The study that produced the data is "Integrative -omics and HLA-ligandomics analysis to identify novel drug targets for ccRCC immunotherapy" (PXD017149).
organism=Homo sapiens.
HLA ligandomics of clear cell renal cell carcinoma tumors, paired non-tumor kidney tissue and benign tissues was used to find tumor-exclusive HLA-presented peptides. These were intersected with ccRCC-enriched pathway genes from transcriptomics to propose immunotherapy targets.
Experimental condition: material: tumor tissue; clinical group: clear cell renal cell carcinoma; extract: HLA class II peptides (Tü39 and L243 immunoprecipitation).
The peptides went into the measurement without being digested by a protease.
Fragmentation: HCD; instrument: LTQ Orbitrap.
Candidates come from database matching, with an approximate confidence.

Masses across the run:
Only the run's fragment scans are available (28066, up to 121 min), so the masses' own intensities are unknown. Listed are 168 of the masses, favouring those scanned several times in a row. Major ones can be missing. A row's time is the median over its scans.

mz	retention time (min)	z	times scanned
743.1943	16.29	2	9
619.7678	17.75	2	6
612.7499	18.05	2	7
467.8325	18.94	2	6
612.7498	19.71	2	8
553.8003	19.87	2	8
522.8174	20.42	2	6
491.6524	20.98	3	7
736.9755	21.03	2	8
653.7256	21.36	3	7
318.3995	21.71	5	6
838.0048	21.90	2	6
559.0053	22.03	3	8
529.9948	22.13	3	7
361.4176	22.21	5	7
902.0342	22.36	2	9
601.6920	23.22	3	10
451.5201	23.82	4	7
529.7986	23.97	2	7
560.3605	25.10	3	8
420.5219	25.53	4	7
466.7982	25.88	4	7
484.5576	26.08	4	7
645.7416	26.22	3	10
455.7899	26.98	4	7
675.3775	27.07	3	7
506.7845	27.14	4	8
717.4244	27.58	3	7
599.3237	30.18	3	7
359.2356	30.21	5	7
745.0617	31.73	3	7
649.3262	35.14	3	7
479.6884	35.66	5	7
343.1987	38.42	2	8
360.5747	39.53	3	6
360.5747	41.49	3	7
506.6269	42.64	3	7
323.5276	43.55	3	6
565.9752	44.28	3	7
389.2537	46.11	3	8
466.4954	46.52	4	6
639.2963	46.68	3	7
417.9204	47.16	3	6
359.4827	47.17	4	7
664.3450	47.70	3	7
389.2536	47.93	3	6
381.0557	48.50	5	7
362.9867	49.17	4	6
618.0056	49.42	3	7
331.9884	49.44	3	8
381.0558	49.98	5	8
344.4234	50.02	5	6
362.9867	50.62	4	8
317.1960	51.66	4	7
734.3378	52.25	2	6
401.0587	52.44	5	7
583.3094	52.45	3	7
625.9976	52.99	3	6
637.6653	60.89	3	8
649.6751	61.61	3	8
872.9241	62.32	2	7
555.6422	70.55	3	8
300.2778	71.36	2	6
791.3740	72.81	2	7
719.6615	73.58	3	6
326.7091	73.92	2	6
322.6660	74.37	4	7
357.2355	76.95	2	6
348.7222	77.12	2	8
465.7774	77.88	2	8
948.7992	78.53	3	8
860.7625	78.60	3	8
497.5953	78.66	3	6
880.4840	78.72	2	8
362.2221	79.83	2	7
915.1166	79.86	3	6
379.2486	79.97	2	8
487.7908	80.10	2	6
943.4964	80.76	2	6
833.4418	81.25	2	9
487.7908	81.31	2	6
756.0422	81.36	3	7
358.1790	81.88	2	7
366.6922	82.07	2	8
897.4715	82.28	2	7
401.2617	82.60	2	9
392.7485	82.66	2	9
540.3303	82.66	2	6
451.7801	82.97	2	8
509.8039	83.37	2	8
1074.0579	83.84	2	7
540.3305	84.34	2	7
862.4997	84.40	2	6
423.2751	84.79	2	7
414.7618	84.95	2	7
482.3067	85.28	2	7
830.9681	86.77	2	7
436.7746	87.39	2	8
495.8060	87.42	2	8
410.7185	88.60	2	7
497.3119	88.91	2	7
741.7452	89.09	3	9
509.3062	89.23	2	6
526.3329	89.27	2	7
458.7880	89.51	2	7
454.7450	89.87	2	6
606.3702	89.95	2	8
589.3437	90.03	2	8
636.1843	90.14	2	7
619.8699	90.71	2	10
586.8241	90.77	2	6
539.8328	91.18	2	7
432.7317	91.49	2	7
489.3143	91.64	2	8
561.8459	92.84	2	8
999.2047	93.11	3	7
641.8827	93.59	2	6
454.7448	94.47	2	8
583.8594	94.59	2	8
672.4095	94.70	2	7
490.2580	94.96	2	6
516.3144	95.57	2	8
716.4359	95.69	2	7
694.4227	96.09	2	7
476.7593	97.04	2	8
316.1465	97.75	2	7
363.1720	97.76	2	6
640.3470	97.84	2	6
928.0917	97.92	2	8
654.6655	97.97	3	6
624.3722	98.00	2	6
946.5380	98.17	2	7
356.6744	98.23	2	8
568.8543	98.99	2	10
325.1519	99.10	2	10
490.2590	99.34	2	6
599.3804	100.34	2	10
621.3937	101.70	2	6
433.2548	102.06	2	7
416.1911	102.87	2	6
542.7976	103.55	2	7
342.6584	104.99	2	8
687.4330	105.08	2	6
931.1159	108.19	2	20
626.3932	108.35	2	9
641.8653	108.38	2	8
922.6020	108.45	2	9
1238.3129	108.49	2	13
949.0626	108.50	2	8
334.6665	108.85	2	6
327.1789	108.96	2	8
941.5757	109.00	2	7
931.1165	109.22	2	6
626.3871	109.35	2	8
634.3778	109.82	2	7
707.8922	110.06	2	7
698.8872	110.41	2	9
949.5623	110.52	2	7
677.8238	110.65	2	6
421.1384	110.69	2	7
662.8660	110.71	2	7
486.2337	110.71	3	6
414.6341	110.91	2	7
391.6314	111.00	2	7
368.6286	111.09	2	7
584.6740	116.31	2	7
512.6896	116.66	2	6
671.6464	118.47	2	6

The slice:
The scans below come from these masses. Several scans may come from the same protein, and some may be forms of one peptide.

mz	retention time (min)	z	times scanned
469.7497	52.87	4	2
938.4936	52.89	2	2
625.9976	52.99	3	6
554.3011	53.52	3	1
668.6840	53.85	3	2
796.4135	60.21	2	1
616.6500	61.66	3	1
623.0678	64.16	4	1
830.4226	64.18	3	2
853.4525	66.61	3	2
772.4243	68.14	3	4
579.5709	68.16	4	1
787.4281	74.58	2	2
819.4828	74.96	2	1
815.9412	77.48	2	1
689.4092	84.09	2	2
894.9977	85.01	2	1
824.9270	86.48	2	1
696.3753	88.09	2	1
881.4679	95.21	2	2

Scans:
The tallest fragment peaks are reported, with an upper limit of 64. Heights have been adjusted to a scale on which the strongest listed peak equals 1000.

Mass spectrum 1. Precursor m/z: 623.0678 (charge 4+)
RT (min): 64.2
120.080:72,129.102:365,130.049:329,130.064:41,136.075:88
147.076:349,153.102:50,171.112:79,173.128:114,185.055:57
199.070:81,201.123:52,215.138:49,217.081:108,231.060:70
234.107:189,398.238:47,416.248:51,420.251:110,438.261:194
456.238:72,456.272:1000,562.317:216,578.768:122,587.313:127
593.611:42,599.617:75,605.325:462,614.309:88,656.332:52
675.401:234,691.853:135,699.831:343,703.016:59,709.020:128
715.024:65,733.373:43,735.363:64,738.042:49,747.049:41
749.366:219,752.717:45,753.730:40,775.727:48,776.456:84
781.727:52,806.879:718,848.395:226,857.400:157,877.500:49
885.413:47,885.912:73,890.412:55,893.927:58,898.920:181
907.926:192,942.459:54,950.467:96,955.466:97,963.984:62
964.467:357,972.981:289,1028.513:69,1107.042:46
Match: DDANVVRDRDLEVDTTLKSLSQ
Match probability: 99%
Source protein: Collagen alpha-1(I) chain (COL1A1, P02452)
Peak assignments: b14(2+) = 806.879, b17(2+) = 964.467, y1 = 147.076, b12(2+) = 699.831, y1-NH3 = 130.049, y6 = 675.401, b15-H2O(2+) = 848.395, b13(2+) = 749.366, y5 = 562.317, b16(2+) = 907.926, y2 = 234.107, b16-H2O(2+) = 898.920, b15(2+) = 857.400, b10(2+) = 578.768, internal-SL-CO = 173.128, y2-NH3 = 217.081, b17-H2O(2+) = 955.466, b2 = 231.060, b18(2+) = 1028.513, b19(3+) = 715.024, internal-SL = 201.123, b21(3+) = 781.727, internal-KSLS = 416.248, y8 = 877.500, internal-TL = 215.138, b20(3+) = 752.717, y20(3+) = 753.730

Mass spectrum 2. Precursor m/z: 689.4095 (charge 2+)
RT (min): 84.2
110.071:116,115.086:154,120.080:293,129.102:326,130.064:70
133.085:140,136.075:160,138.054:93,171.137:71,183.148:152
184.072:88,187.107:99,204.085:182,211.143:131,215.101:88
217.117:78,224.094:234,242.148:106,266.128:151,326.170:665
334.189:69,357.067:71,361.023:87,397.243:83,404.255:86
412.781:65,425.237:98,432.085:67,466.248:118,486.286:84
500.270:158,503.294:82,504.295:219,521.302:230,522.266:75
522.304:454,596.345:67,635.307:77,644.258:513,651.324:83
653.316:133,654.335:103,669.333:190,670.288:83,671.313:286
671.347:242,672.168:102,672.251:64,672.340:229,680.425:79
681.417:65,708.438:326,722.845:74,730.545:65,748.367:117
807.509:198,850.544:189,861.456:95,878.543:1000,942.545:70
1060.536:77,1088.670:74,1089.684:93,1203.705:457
Match: RLPIIDVAPLDVG
Match probability: 90%
Source protein: Collagen alpha-1(I) chain (COL1A1, P02452)
Peak assignments: b8 = 878.543, internal-PLD = 326.170, b11 = 1203.705, b6 = 708.438, b7 = 807.509, a8 = 850.544, y5 = 500.270, internal-PLDV = 425.237, b7(2+) = 404.255, b10 = 1088.670

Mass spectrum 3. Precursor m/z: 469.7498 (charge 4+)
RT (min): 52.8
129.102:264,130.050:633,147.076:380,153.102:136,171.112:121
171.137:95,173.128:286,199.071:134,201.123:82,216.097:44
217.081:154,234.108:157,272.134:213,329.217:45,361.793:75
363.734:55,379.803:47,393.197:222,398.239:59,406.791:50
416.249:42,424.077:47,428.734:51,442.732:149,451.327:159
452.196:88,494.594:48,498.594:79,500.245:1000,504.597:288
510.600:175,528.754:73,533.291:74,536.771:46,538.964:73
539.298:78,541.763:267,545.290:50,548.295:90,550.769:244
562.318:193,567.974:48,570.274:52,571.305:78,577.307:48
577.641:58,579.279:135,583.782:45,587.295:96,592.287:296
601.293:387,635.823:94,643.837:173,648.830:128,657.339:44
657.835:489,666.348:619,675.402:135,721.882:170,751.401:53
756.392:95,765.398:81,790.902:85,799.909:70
Against scan 1, this peptide measures about 613.27 Da lighter. Shared peaks include that scan's y1, y2, y5 and y6. Shifted by that mass, divided by the ion's charge: that scan's b12(2+) to 393.197 (b6(2+) here), b13(2+) to 442.732 (b7(2+) here), b14(2+) to 500.245 (b8(2+) here), b15(2+) to 550.769 (b9(2+) here), b16(2+) to 601.293 (b10(2+) here).
Match: RDRDLEVDTTLKSLSQ
Match probability: 99%
Source protein: Collagen alpha-1(I) chain (COL1A1, P02452)
Peak assignments: b8(2+) = 500.245, y1-NH3 = 130.050, b11(2+) = 657.835, b10(2+) = 601.293, y1 = 147.076, b10-H2O(2+) = 592.287, internal-SL-CO = 173.128, b9-H2O(2+) = 541.763, b9(2+) = 550.769, b6(2+) = 393.197, b2 = 272.134, y5 = 562.318, b13(3+) = 510.600, b12(2+) = 721.882, y2 = 234.108, y2-NH3 = 217.081, b7(2+) = 442.732, y6 = 675.402, b11-H2O(2+) = 648.830, b13-H2O(2+) = 756.392, b14(3+) = 548.295, internal-SL = 201.123, b13(2+) = 765.398, b15(3+)+i = 577.641, y5-NH3 = 545.290, b15(3+) = 577.307, internal-LKS = 329.217, y2-H2O = 216.097, internal-KSLS = 416.249

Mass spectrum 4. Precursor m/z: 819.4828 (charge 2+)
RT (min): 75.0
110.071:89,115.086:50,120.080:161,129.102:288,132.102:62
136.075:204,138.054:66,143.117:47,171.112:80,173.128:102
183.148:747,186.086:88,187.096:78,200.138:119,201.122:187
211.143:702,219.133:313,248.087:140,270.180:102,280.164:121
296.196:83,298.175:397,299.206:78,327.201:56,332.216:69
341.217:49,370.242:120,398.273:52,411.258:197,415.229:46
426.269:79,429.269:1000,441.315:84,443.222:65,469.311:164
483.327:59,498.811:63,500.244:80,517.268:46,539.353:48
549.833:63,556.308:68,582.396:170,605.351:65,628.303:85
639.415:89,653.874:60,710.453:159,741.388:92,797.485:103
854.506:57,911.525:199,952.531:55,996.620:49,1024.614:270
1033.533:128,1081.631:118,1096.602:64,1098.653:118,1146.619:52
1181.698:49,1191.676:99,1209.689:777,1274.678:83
Match: AKVAVLGASGGIGQPLSL
Match probability: 99%
Source protein: Malate dehydrogenase, mitochondrial (MDH2, P40926)
Peak assignments: y4 = 429.269, b14 = 1209.689, internal-PL-CO = 183.148, internal-PL = 211.143, internal-PLS = 298.175, y2 = 219.133, b12 = 1024.614, b11 = 911.525, y4-H2O = 411.258, y2-H2O = 201.122, b6 = 582.396, b5 = 469.311, b8 = 710.453, internal-PLS-H2O = 280.164, b4 = 370.242, b2 = 200.138, b13 = 1081.631, b9 = 797.485, internal-VAV = 270.180, b14-H2O = 1191.676, b7 = 639.415, internal-GQ = 186.086, a5 = 441.315, internal-VA = 171.112, b3 = 299.206, y3 = 332.216, b14(2+) = 605.351, y1 = 132.102, b15(2+) = 653.874, b10 = 854.506, internal-KVAV = 398.273, internal-AVLG = 341.217, a14 = 1181.698, a12 = 996.620, internal-VA-CO = 143.117

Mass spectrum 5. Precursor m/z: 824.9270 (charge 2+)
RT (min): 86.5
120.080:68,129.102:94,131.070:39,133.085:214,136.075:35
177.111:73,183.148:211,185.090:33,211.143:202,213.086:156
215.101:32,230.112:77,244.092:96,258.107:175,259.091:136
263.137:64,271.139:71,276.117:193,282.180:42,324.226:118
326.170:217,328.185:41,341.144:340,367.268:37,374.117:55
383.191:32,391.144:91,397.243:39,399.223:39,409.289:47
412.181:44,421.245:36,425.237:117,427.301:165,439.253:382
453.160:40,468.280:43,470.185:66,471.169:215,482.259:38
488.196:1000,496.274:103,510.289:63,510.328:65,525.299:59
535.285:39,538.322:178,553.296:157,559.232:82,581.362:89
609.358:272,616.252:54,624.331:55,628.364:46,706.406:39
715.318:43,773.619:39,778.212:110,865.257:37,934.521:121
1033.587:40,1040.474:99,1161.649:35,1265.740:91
Match: PIIDVAPLDVGAPDQE
Match probability: 99%
Source protein: Collagen alpha-1(I) chain (COL1A1, P02452)
Peak assignments: y4 = 488.196, b4 = 439.253, internal-PDQ = 341.144, b6 = 609.358, internal-PLD = 326.170, y4-NH3 = 471.169, a2 = 183.148, b2 = 211.143, y2 = 276.117, b5 = 538.322, y2-H2O = 258.107, internal-PLDVGA = 553.296, internal-PD = 213.086, y2-NH3 = 259.091, b9 = 934.521, b3 = 324.226, internal-PLDV = 425.237, y10 = 1040.474, internal-DQ = 244.092, y3 = 391.144, a6 = 581.362, y5 = 559.232, y4-H2O = 470.185, a5 = 510.328, y3-NH3 = 374.117, y6 = 616.252, internal-APDQ = 412.181, y7 = 715.318, internal-APL = 282.180, internal-IDV = 328.185, b10 = 1033.587, b7 = 706.406, internal-IDVA = 399.223, internal-PLDVG = 482.259, b4-H2O = 421.245, b12 = 1161.649, internal-PD-CO = 185.090, internal-DV = 215.101, internal-DVAP = 383.191

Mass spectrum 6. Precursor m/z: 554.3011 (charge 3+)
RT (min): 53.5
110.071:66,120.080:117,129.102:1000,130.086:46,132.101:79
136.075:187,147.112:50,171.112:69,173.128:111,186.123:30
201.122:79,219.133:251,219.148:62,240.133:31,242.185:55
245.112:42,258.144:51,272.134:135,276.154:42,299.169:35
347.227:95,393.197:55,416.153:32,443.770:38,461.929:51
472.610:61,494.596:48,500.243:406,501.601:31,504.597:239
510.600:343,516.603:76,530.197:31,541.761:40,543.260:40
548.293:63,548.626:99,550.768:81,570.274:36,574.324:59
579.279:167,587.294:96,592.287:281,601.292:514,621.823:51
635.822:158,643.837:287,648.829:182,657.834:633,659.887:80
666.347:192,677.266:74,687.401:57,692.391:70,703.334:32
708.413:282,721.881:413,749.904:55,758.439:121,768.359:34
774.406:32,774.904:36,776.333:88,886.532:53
Compared with scan 3, this peptide measures about 215.09 Da lighter. Shared peaks include scan 3's b2, b6(2+), b8(2+), b9(2+), b10(2+), b11(2+) and b12(2+). Moved by the same mass: scan 3's y5 to 347.227 (y3 here).
Match: RDRDLEVDTTLKSL
Match probability: 99%
Source protein: Collagen alpha-1(I) chain (COL1A1, P02452)
Peak assignments: b11(2+) = 657.834, b10(2+) = 601.292, b12(2+) = 721.881, b8(2+) = 500.243, b10-H2O(2+) = 592.287, y2 = 219.133, b11-H2O(2+) = 648.829, b2 = 272.134, precursor-NH3(3+) = 548.626, y3 = 347.227, b9(2+) = 550.768, y1 = 132.101, y2-H2O = 201.122, precursor-H2O(3+) = 548.293, b6(2+) = 393.197, internal-LK = 242.185, b9-H2O(2+) = 541.761, b4 = 543.260, b6-NH3 = 768.359

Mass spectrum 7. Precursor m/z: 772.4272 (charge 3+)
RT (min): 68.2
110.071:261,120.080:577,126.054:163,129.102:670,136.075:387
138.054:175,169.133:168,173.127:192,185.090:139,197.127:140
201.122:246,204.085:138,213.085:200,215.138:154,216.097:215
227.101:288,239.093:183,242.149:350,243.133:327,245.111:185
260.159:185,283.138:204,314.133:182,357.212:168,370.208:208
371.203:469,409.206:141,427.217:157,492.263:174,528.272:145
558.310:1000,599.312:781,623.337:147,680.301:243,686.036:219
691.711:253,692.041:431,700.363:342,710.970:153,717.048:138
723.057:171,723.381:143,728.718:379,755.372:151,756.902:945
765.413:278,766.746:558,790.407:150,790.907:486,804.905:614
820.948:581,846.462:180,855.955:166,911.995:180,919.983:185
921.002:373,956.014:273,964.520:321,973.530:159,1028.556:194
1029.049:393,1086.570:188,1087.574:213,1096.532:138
Match: VVRDRDLEVDTTLKSLSQQI
Match probability: 90%
Source protein: Collagen alpha-1(I) chain (COL1A1, P02452)
Peak assignments: b13(2+) = 756.902, b10(2+) = 599.312, b14(2+) = 820.948, precursor-NH3(3+) = 766.746, b6(2+) = 371.203, b18(2+)+i = 1029.049, b16(2+) = 921.002, y2-H2O = 242.149, b12(2+) = 700.363, y2-NH3 = 243.133, b17(2+) = 964.520, b17-NH3(2+) = 956.014, y3-H2O = 370.208, b18(2+) = 1028.556, y2 = 260.159, b16-H2O(2+) = 911.995, b8(2+) = 492.263, b15-NH3(2+) = 855.955, b6-H2O = 723.381

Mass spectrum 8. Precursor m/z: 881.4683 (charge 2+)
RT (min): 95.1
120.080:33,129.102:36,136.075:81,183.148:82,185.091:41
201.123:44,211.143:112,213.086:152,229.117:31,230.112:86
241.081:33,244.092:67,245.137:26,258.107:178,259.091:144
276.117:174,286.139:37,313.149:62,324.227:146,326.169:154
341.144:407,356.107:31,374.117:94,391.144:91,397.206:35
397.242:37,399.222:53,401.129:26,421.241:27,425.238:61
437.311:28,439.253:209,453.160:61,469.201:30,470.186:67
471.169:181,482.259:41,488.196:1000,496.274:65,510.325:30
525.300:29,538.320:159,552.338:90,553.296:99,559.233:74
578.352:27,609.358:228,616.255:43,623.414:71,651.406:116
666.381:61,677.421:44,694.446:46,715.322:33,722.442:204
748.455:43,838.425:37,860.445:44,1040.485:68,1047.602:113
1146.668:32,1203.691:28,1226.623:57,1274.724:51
Compared with scan 5, this peptide measures about 113.08 Da heavier. Recurring here: scan 5's y2, y3, y4, y5, y6, y7 and y10. Shifted by that mass: that scan's b2 to 324.227 (b3 here), b3 to 437.311 (b4 here), b4 to 552.338 (b5 here), b5 to 651.406 (b6 here), b6 to 722.442 (b7 here).
Match: LPIIDVAPLDVGAPDQE
Match probability: 99%
Source protein: Collagen alpha-1(I) chain (COL1A1, P02452)
Peak assignments: y4 = 488.196, internal-PDQ = 341.144, internal-PIIDVA = 609.358, internal-PIID = 439.253, b7 = 722.442, y4-NH3 = 471.169, y2-H2O = 258.107, y2 = 276.117, internal-PIIDV = 538.320, internal-PLD = 326.169, internal-PD = 213.086, b3 = 324.227, y2-NH3 = 259.091, b6 = 651.406, b10 = 1047.602, b2 = 211.143, internal-PLDVGA = 553.296, y3-NH3 = 374.117, y3 = 391.144, b5 = 552.338, a2 = 183.148, y5 = 559.233, a6 = 623.414, y10 = 1040.485, internal-DQ = 244.092, y4-H2O = 470.186, internal-PLDV = 425.238, internal-IDVA = 399.222, b13 = 1274.724, a7 = 694.446, internal-ID-CO = 201.123, y6 = 616.255, internal-PD-CO = 185.091, internal-PLDVG = 482.259, internal-DVA = 286.139, internal-APLD = 397.206, y7 = 715.322, b11 = 1146.668, internal-ID = 229.117, b4 = 437.311, b12 = 1203.691

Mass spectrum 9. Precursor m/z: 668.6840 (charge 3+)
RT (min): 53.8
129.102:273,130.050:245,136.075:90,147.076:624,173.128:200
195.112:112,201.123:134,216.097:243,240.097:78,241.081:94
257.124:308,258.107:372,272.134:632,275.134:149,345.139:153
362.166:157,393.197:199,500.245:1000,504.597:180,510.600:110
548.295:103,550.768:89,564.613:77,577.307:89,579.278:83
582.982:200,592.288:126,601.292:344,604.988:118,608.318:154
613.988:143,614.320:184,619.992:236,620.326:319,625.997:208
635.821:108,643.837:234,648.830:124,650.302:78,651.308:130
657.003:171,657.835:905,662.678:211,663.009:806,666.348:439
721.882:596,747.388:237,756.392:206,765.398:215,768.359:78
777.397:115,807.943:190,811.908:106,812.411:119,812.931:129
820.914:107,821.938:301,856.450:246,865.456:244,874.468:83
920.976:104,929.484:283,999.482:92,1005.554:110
Compared with scan 3, the neutral mass is about 128.06 Da heavier. The peaks in common include scan 3's b6(2+), b8(2+), b9(2+), b10(2+), b11(2+), b12(2+), b13(2+) and y1. Moved by the same mass: that scan's y2 to 362.166 (y3 here).
Match: RDRDLEVDTTLKSLSQQ
Match probability: 99%
Source protein: Collagen alpha-1(I) chain (COL1A1, P02452)
Peak assignments: b8(2+) = 500.245, b11(2+) = 657.835, precursor-NH3(3+) = 663.009, b2 = 272.134, y1 = 147.076, b12(2+) = 721.882, y2-NH3 = 258.107, b10(2+) = 601.292, y2-H2O = 257.124, b14(2+) = 821.938, b16(2+) = 929.484, b15-H2O(2+) = 856.450, y1-NH3 = 130.050, b15(2+) = 865.456, internal-SQ = 216.097, b13(2+) = 765.398, precursor-H2O(3+) = 662.678, b13-H2O(2+) = 756.392, internal-SL-CO = 173.128, b6(2+) = 393.197, y3 = 362.166, y3-NH3 = 345.139, y2 = 275.134, internal-SL = 201.123, b14-H2O(2+) = 812.931, b10-H2O(2+) = 592.288, b11-H2O(2+) = 648.830, y9 = 1005.554, b16-NH3(2+) = 920.976, b8 = 999.482, b9(2+) = 550.768, b6-NH3 = 768.359

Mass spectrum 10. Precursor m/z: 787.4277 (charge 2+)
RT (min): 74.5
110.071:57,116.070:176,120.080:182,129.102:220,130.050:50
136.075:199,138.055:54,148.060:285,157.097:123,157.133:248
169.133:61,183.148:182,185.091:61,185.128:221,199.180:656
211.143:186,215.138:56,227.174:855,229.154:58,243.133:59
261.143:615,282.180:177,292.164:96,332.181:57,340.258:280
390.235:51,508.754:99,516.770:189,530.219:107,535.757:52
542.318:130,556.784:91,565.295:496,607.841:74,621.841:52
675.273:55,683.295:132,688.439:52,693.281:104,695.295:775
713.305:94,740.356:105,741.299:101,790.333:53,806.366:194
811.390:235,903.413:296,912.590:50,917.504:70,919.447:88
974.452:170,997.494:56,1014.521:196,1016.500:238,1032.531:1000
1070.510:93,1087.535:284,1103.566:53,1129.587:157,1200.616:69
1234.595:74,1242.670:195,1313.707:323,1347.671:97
Match: ILLYKGDNDPLALE
Match probability: 99%
Source protein: Slit homolog 3 protein (SLIT3, O75094)
Peak assignments: b9 = 1032.531, b2 = 227.174, a2 = 199.180, y2 = 261.143, b10(2+) = 565.295, b12 = 1313.707, y1 = 148.060, b3 = 340.258, internal-LA-CO = 157.133, internal-LA = 185.128, Y immonium = 136.075, b9-H2O = 1014.521, b11 = 1242.670, b9(2+) = 516.770, internal-PL = 211.143, internal-PL-CO = 183.148, internal-PLA = 282.180, b10 = 1129.587, y5 = 542.318, y12 = 1347.671, internal-YK = 292.164, b10-NH3(2+) = 556.784, y11 = 1234.595, b8 = 917.504, y2-H2O = 243.133, y3 = 332.181, b11(2+) = 621.841, b6 = 688.439, internal-LLY = 390.235, y1-H2O = 130.050

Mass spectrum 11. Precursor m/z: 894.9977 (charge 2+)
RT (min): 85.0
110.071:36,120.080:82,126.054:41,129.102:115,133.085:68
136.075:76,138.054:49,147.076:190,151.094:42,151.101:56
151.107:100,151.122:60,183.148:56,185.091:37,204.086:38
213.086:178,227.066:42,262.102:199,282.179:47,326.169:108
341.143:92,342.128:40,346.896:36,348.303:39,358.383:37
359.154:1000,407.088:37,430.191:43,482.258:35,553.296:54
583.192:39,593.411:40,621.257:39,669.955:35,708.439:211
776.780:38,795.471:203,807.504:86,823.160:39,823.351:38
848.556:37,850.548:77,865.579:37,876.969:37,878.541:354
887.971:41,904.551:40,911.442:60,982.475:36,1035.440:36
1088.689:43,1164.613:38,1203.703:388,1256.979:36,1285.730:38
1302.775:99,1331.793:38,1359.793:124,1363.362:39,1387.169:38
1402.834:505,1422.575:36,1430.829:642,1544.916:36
Compared with scan 2, the neutral mass is about 411.18 Da heavier. Shared peaks include that scan's b6, b7, b8 and b11. Shifted by that mass: scan 2's y5 to 911.442 (y9 here).
Match: RLPIIDVAPLDVGAPDQ
Match probability: 99%
Source protein: Collagen alpha-1(I) chain (COL1A1, P02452)
Peak assignments: y3 = 359.154, b14 = 1430.829, a14 = 1402.834, b11 = 1203.703, b8 = 878.541, b6 = 708.439, y2 = 262.102, y1 = 147.076, internal-PD = 213.086, b13 = 1359.793, internal-PLD = 326.169, b12 = 1302.775, y3-H2O = 341.143, b7 = 807.504, a8 = 850.548, y9 = 911.442, internal-PLDVGA = 553.296, internal-APL = 282.179, y4 = 430.191, y3-NH3 = 342.128, b5 = 593.411, a13 = 1331.793, internal-PD-CO = 185.091, y10 = 982.475, internal-PLDVG = 482.258

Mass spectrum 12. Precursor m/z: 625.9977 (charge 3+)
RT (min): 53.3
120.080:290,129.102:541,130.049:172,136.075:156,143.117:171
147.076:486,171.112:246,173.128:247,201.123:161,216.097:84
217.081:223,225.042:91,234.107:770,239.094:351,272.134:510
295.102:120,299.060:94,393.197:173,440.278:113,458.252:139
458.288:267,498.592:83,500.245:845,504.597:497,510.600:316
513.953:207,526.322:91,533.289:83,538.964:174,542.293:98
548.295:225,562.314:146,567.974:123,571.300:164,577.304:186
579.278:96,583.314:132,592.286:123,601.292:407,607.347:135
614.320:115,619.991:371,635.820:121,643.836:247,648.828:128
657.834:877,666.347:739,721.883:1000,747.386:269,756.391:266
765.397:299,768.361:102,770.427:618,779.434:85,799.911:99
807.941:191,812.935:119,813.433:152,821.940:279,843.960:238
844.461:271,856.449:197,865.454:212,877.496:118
Same neutral mass as scan 3, in a different charge state. Recurring here: scan 3's b8(2+), b10(2+), b11(2+), b12(2+), b13(2+), y1, y2 and y5.
Match: RDRDLEVDTTLKSLSQ
Match probability: 99%
Source protein: Collagen alpha-1(I) chain (COL1A1, P02452)
Peak assignments: b12(2+) = 721.883, b11(2+) = 657.834, b8(2+) = 500.245, y2 = 234.107, b2 = 272.134, y1 = 147.076, b10(2+) = 601.292, precursor-H2O(3+) = 619.991, b13(2+) = 765.397, b14(2+) = 821.940, b13-H2O(2+) = 756.391, internal-SL-CO = 173.128, y2-NH3 = 217.081, b15(2+) = 865.454, b15-H2O(2+) = 856.449, b6(2+) = 393.197, y1-NH3 = 130.049, internal-SL = 201.123, b14-H2O(2+)+i = 813.433, y5 = 562.314, b11-H2O(2+) = 648.828, b10-H2O(2+) = 592.286, b14-H2O(2+) = 812.935, y8 = 877.496, b6-NH3 = 768.361, y2-H2O = 216.097

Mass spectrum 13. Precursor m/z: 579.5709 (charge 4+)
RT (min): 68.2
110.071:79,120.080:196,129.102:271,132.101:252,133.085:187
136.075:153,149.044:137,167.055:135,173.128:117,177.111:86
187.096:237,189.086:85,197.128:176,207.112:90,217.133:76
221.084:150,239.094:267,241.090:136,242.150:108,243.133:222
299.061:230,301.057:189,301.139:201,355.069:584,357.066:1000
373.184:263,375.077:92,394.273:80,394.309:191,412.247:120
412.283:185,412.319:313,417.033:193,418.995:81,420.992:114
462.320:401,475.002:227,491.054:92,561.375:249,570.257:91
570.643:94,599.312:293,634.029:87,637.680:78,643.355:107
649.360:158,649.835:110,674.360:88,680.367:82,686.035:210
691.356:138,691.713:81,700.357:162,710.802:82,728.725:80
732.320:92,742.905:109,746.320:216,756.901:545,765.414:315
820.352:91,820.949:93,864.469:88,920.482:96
The same neutral mass as scan 7, at another charge and at about the same time. Recurring here: that scan's b10(2+), b12(2+), b13(2+) and b14(2+).
Match: VVRDRDLEVDTTLKSLSQQI
Match probability: 90%
Source protein: Collagen alpha-1(I) chain (COL1A1, P02452)
Peak assignments: b13(2+) = 756.901, b10(2+) = 599.312, y1 = 132.101, y2-NH3 = 243.133, b18(3+) = 686.035, b12(2+) = 700.357, b12-H2O(2+) = 691.356, b11(2+) = 649.835, y2-H2O = 242.150, b17(3+) = 643.355, b14(2+) = 820.949, b15(2+) = 864.469, b19(3+) = 728.725

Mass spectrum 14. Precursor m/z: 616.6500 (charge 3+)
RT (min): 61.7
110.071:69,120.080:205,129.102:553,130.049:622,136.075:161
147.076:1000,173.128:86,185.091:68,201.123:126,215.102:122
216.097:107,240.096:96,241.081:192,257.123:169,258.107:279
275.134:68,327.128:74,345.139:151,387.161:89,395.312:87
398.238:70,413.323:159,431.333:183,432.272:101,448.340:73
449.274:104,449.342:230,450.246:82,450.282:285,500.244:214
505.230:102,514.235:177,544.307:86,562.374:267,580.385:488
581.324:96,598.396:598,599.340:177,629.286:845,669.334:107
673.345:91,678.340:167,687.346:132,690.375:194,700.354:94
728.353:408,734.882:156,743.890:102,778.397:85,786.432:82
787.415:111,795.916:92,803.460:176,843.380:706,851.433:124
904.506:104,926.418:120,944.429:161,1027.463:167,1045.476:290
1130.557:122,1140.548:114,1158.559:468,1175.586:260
Compared with scan 9, the neutral mass is about 156.10 Da lighter. Recurring here: that scan's y1 and y2. Moved by the same mass, divided by the ion's charge: that scan's b8 to 843.380 (b7 here), b13(2+) to 687.346 (b12(2+) here), b14(2+) to 743.890 (b13(2+) here), b16(2+) to 851.433 (b15(2+) here).
Match: DRDLEVDTTLKSLSQQ
Match probability: 99%
Source protein: Collagen alpha-1(I) chain (COL1A1, P02452)
Peak assignments: y1 = 147.076, b5 = 629.286, b7 = 843.380, y1-NH3 = 130.049, b10 = 1158.559, b6 = 728.353, b9 = 1045.476, y2-NH3 = 258.107, b4 = 500.244, y6 = 690.375, b9-H2O(2+) = 514.235, y7 = 803.460, y2-H2O = 257.123, b9-H2O = 1027.463, b12-H2O(2+) = 678.340, b8 = 944.429, b13-H2O(2+) = 734.882, y3-NH3 = 345.139, b12(2+) = 687.346, internal-SL = 201.123, b15(2+) = 851.433, a10 = 1130.557, internal-VD = 215.102, b8-H2O = 926.418, b10-H2O = 1140.548, internal-SQ = 216.097, y8 = 904.506, b13(2+) = 743.890, a6 = 700.354, y6-NH3 = 673.345, b3 = 387.161, internal-SL-CO = 173.128, b14-H2O(2+) = 778.397, y7-NH3 = 786.432, y2 = 275.134

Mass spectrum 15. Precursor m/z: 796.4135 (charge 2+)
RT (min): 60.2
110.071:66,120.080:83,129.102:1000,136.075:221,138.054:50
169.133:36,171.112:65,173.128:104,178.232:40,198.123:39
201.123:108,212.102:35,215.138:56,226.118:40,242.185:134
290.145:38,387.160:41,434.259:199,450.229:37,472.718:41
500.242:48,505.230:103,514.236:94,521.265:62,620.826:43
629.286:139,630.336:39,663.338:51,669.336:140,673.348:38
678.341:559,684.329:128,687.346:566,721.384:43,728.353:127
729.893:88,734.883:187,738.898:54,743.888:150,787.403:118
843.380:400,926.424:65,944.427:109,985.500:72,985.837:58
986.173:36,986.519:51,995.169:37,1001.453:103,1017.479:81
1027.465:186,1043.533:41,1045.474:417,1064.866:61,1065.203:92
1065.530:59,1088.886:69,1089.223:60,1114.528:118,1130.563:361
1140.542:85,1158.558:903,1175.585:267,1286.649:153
Compared with scan 14, the neutral mass is about 256.12 Da lighter. Recurring here: that scan's b5, b6, b7, b8, b9, b10, b12(2+) and b13(2+). Moved by the same mass: that scan's y6 to 434.259 (y4 here).
Match: DRDLEVDTTLKSLS
Match probability: 99%
Source protein: Collagen alpha-1(I) chain (COL1A1, P02452)
Peak assignments: b10 = 1158.558, b12(2+) = 687.346, b12-H2O(2+) = 678.341, b9 = 1045.474, b7 = 843.380, a10 = 1130.563, y4 = 434.259, b13-H2O(2+) = 734.883, b9-H2O = 1027.465, b11 = 1286.649, b13(2+) = 743.888, b5 = 629.286, internal-LK = 242.185, b6 = 728.353, precursor-H2O(2+) = 787.403, b8 = 944.427, y2-H2O = 201.123, b9-H2O(2+) = 514.236, y13-H2O(2+) = 729.893, b10-H2O = 1140.542, a9 = 1017.479, b8-H2O = 926.424, internal-TL = 215.138, y13(2+) = 738.898, b4 = 500.242, b3 = 387.160, b8(2+) = 472.718

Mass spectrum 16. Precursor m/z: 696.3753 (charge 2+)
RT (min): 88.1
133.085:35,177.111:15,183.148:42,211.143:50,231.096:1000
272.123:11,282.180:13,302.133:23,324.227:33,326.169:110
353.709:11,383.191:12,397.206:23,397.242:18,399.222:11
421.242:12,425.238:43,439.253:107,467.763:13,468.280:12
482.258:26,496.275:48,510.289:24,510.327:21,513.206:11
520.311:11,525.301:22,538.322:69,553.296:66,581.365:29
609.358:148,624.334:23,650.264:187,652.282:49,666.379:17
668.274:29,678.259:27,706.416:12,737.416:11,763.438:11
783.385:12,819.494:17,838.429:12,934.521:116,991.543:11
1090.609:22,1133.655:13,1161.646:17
Relative to scan 5, this peptide measures about 257.10 Da lighter. Shared peaks include that scan's b2, b3, b4, b5, b6, b7, b9 and b12. Shifted by that mass: scan 5's y4 to 231.096 (y2 here), y5 to 302.133 (y3 here), y10 to 783.385 (y8 here).
Match: PIIDVAPLDVGAPD
Match probability: 90%
Next best: PIIDVAPLDGVAPD (5%)
The order of two neighbouring residues is in doubt.
Source protein: Collagen alpha-1(I) chain (COL1A1, P02452)
Peak assignments for the leading candidate: y2 = 231.096, b6 = 609.358, b9 = 934.521, internal-PLD = 326.169, b4 = 439.253, b5 = 538.322, internal-PLDVGA = 553.296, b2 = 211.143, internal-PLDV = 425.238, a2 = 183.148, b3 = 324.227, a6 = 581.365, internal-PLDVG = 482.258, y3 = 302.133, internal-APLD = 397.206, b11 = 1090.609, a5 = 510.327, b12 = 1161.646, b8 = 819.494, internal-APL = 282.180, a12 = 1133.655, b4-H2O = 421.242, y8 = 783.385, internal-DVAP = 383.191, b7 = 706.416, internal-IDVA = 399.222, internal-DVG = 272.123, b5-H2O = 520.311

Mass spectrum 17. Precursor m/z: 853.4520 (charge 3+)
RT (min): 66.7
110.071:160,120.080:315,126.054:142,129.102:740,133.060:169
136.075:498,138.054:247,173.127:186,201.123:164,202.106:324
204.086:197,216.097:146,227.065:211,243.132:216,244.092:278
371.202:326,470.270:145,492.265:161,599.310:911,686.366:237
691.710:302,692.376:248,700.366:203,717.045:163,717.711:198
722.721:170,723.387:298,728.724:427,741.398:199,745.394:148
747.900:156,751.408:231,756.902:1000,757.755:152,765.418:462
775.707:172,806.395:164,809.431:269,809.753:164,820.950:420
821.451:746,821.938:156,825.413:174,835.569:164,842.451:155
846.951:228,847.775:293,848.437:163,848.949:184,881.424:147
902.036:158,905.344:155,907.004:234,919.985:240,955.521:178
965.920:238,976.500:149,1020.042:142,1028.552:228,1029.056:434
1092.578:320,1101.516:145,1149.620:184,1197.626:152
Against scan 7, the neutral mass is about 243.07 Da heavier. Recurring here: scan 7's b6(2+), b8(2+), b10(2+), b12(2+), b13(2+), b14(2+) and b18(2+).
Match: VVRDRDLEVDTTLKSLSQQIEN
Match probability: 90%
Source protein: Collagen alpha-1(I) chain (COL1A1, P02452)
Peak assignments: b13(2+) = 756.902, b10(2+) = 599.310, b14(2+)+i = 821.451, b18(2+)+i = 1029.056, b14(2+) = 820.950, b6(2+) = 371.202, b19(2+) = 1092.578, b6-H2O = 723.387, precursor-NH3(3+) = 847.775, y2-H2O = 244.092, b18(2+) = 1028.552, b12(2+) = 700.366, b6 = 741.398, b17-H2O(2+) = 955.521, y1 = 133.060, b8(2+) = 492.265, b13-H2O(2+) = 747.900, b10 = 1197.626, b4 = 470.270, b18-NH3(2+) = 1020.042

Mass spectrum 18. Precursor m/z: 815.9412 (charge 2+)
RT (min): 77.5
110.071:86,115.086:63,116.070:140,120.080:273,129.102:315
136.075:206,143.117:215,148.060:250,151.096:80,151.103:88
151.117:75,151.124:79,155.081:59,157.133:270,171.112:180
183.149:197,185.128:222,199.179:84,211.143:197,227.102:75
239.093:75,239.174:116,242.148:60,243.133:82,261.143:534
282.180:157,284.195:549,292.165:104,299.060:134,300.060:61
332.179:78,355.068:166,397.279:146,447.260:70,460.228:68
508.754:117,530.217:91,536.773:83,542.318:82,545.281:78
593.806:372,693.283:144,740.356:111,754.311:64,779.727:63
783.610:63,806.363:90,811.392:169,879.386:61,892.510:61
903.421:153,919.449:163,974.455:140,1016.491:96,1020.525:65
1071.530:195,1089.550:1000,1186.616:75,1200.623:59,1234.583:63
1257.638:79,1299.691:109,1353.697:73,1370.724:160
Relative to scan 10, the neutral mass is about 57.03 Da heavier. Recurring here: that scan's y1, y2, y3, y5 and y11. Shifted by that mass, divided by the ion's charge: scan 10's b2 to 284.195 (b3 here), b3 to 397.279 (b4 here), b9 to 1089.550 (b10 here), b9(2+) to 545.281 (b10(2+) here), b10 to 1186.616 (b11 here).
Match: GILLYKGDNDPLALE
Match probability: 99%
Source protein: Slit homolog 3 protein (SLIT3, O75094)
Peak assignments: b10 = 1089.550, b3 = 284.195, y2 = 261.143, b11(2+) = 593.806, internal-LA-CO = 157.133, y1 = 148.060, internal-LA = 185.128, a2 = 143.117, Y immonium = 136.075, internal-PL = 211.143, internal-PL-CO = 183.149, y10 = 1071.530, b2 = 171.112, b13 = 1370.724, internal-PLA = 282.180, b4 = 397.279, b12 = 1299.691, internal-YK = 292.165, y2-H2O = 243.133, y5 = 542.318, b10(2+) = 545.281, y3 = 332.179, b11 = 1186.616, b13-NH3 = 1353.697, y11 = 1234.583

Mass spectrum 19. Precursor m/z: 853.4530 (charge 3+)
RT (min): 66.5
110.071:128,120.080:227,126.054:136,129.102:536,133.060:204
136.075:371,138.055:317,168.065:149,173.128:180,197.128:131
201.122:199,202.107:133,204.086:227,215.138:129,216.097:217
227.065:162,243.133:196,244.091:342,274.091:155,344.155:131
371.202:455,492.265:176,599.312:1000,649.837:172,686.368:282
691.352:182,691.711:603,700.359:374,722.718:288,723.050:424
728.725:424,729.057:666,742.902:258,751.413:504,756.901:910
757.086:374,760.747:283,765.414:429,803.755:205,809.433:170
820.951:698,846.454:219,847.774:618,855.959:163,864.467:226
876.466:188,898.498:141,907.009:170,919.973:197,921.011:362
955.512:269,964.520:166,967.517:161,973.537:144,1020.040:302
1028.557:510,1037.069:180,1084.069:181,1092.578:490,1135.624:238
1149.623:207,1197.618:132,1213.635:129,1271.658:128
Same precursor as scan 17 and at about the same time. Recurring here: scan 17's b10, b10(2+), b12(2+), b13(2+), b14(2+), b18(2+), b19(2+) and y1.
Match: VVRDRDLEVDTTLKSLSQQIEN
Match probability: 99%
Source protein: Collagen alpha-1(I) chain (COL1A1, P02452)
Peak assignments: b10(2+) = 599.312, b13(2+) = 756.901, b14(2+) = 820.951, precursor-NH3(3+) = 847.774, b18(2+) = 1028.557, b19(2+) = 1092.578, b6(2+) = 371.202, b12(2+) = 700.359, b16(2+) = 921.011, y2-H2O = 244.091, b18-NH3(2+) = 1020.040, b17-H2O(2+) = 955.512, b15(2+) = 864.467, internal-SQ = 216.097, y1 = 133.060, internal-SL = 201.122, internal-LE = 243.133, b12-H2O(2+) = 691.352, b19-NH3(2+) = 1084.069, internal-SL-CO = 173.128, b8(2+) = 492.265, b11(2+) = 649.837, b17(2+) = 964.520, b15-NH3(2+) = 855.959, b10 = 1197.618, internal-SQQ = 344.155, internal-TL-H2O = 197.128, b21(2+) = 1213.635, internal-TL = 215.138

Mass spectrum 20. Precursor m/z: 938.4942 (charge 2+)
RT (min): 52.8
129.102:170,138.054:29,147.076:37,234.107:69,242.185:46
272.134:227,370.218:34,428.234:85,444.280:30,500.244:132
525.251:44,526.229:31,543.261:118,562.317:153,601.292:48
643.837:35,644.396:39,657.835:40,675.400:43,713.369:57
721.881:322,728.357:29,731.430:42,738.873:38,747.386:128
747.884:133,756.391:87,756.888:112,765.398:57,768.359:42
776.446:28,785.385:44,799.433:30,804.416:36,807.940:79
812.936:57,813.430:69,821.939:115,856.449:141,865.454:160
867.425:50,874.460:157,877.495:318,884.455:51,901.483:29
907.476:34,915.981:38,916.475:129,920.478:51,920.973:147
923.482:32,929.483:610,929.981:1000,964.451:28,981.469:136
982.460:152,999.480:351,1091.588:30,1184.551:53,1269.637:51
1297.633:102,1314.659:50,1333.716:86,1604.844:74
The same neutral mass as scan 12, at another charge and at about the same time. The peaks in common include scan 12's b12(2+), b13(2+), b14(2+), b15(2+), y1, y2, y5 and y8.
Match: RDRDLEVDTTLKSLSQ
Match probability: 99%
Source protein: Collagen alpha-1(I) chain (COL1A1, P02452)
Peak assignments: precursor-NH3(2+) = 929.981, precursor-H2O(2+) = 929.483, b8 = 999.480, b12(2+) = 721.881, y8 = 877.495, b2 = 272.134, b15(2+) = 865.454, y5 = 562.317, b8-NH3 = 982.460, b15-H2O(2+) = 856.449, b8-H2O = 981.469, b8(2+) = 500.244, b4 = 543.261, b14(2+) = 821.939, b13-NH3(2+) = 756.888, b11-NH3 = 1297.633, b13-H2O(2+) = 756.391, y12 = 1333.716, b3 = 428.234, y14 = 1604.844, b14-NH3(2+) = 813.430, y2 = 234.107, b13(2+) = 765.398, b12-NH3(2+) = 713.369, b14-H2O(2+) = 812.936, b10-NH3 = 1184.551, b7 = 884.455, b7-NH3 = 867.425, b11 = 1314.659, b10(2+) = 601.292, internal-LK = 242.185, b6 = 785.385, b4-H2O = 525.251, y6 = 675.400, b6-NH3 = 768.359, b11(2+) = 657.835, y1 = 147.076, b4-NH3 = 526.229, y10 = 1091.588, internal-TTLK = 444.280, y7 = 776.446

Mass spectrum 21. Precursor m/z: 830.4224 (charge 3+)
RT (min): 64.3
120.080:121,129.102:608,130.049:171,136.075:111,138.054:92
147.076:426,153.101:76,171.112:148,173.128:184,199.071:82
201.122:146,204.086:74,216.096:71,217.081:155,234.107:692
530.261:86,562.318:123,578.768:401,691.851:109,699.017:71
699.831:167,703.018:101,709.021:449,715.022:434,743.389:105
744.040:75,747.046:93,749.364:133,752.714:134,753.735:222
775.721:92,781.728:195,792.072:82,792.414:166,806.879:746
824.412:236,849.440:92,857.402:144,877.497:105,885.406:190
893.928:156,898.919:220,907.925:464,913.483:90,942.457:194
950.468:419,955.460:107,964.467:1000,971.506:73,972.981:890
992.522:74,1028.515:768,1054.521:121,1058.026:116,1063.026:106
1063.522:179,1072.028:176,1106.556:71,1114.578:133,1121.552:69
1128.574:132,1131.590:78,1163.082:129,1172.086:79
Same neutral mass as scan 1, at another charge and at about the same time. The peaks in common include scan 1's b16(2+), b17(2+), b18(2+), y1, y2, y5, y8 and y20(3+).
Match: DDANVVRDRDLEVDTTLKSLSQ
Match probability: 99%
Source protein: Collagen alpha-1(I) chain (COL1A1, P02452)
Peak assignments: b17(2+) = 964.467, b18(2+) = 1028.515, b14(2+) = 806.879, y2 = 234.107, b16(2+) = 907.925, y1 = 147.076, b10(2+) = 578.768, precursor-H2O(3+) = 824.412, y20(3+) = 753.735, b16-H2O(2+) = 898.919, b8 = 885.406, internal-SL-CO = 173.128, b19-NH3(2+) = 1063.522, b19(2+) = 1072.028, y1-NH3 = 130.049, b12(2+) = 699.831, y21(3+)+i = 792.414, y2-NH3 = 217.081, internal-SL = 201.122, b15(2+) = 857.402, b13(2+) = 749.364, b20(2+) = 1128.574, b21-H2O(2+) = 1163.082, y5 = 562.318, b17-H2O(2+) = 955.460, b19-H2O(2+) = 1063.026, y8 = 877.497, y21(3+) = 792.072, b21(2+) = 1172.086, y9 = 992.522, y2-H2O = 216.096

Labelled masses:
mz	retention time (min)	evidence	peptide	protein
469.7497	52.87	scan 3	RDRDLEVDTTLKSLSQ	COL1A1
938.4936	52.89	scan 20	RDRDLEVDTTLKSLSQ	COL1A1
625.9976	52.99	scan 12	RDRDLEVDTTLKSLSQ	COL1A1
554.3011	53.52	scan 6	RDRDLEVDTTLKSL	COL1A1
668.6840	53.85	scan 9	RDRDLEVDTTLKSLSQQ	COL1A1
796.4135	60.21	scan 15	DRDLEVDTTLKSLS	COL1A1
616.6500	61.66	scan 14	DRDLEVDTTLKSLSQQ	COL1A1
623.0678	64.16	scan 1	DDANVVRDRDLEVDTTLKSLSQ	COL1A1
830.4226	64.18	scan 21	DDANVVRDRDLEVDTTLKSLSQ	COL1A1
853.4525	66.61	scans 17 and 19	VVRDRDLEVDTTLKSLSQQIEN	COL1A1
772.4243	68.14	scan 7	VVRDRDLEVDTTLKSLSQQI	COL1A1
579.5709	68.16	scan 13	VVRDRDLEVDTTLKSLSQQI	COL1A1
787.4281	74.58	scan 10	ILLYKGDNDPLALE	SLIT3
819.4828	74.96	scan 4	AKVAVLGASGGIGQPLSL	MDH2
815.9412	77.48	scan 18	GILLYKGDNDPLALE	SLIT3
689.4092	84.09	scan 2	RLPIIDVAPLDVG	COL1A1
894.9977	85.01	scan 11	RLPIIDVAPLDVGAPDQ	COL1A1
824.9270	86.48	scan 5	PIIDVAPLDVGAPDQE	COL1A1
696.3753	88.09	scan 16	PIIDVAPLDVGAPD	COL1A1
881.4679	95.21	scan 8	LPIIDVAPLDVGAPDQE	COL1A1

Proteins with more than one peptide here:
- Scans 1, 2, 3, 5, 6, 7, 8, 9, 11, 12, 13, 14, 15, 16, 17, 19, 20 and 21: 13 peptides of Collagen alpha-1(I) chain (COL1A1, P02452). These scans cover residues 1219-1244 and 1436-1453 of its 1464 residues.
- Scans 10 and 18: 2 peptides of Slit homolog 3 protein (SLIT3, O75094). These scans cover residues 1193-1207 of its 1523 residues.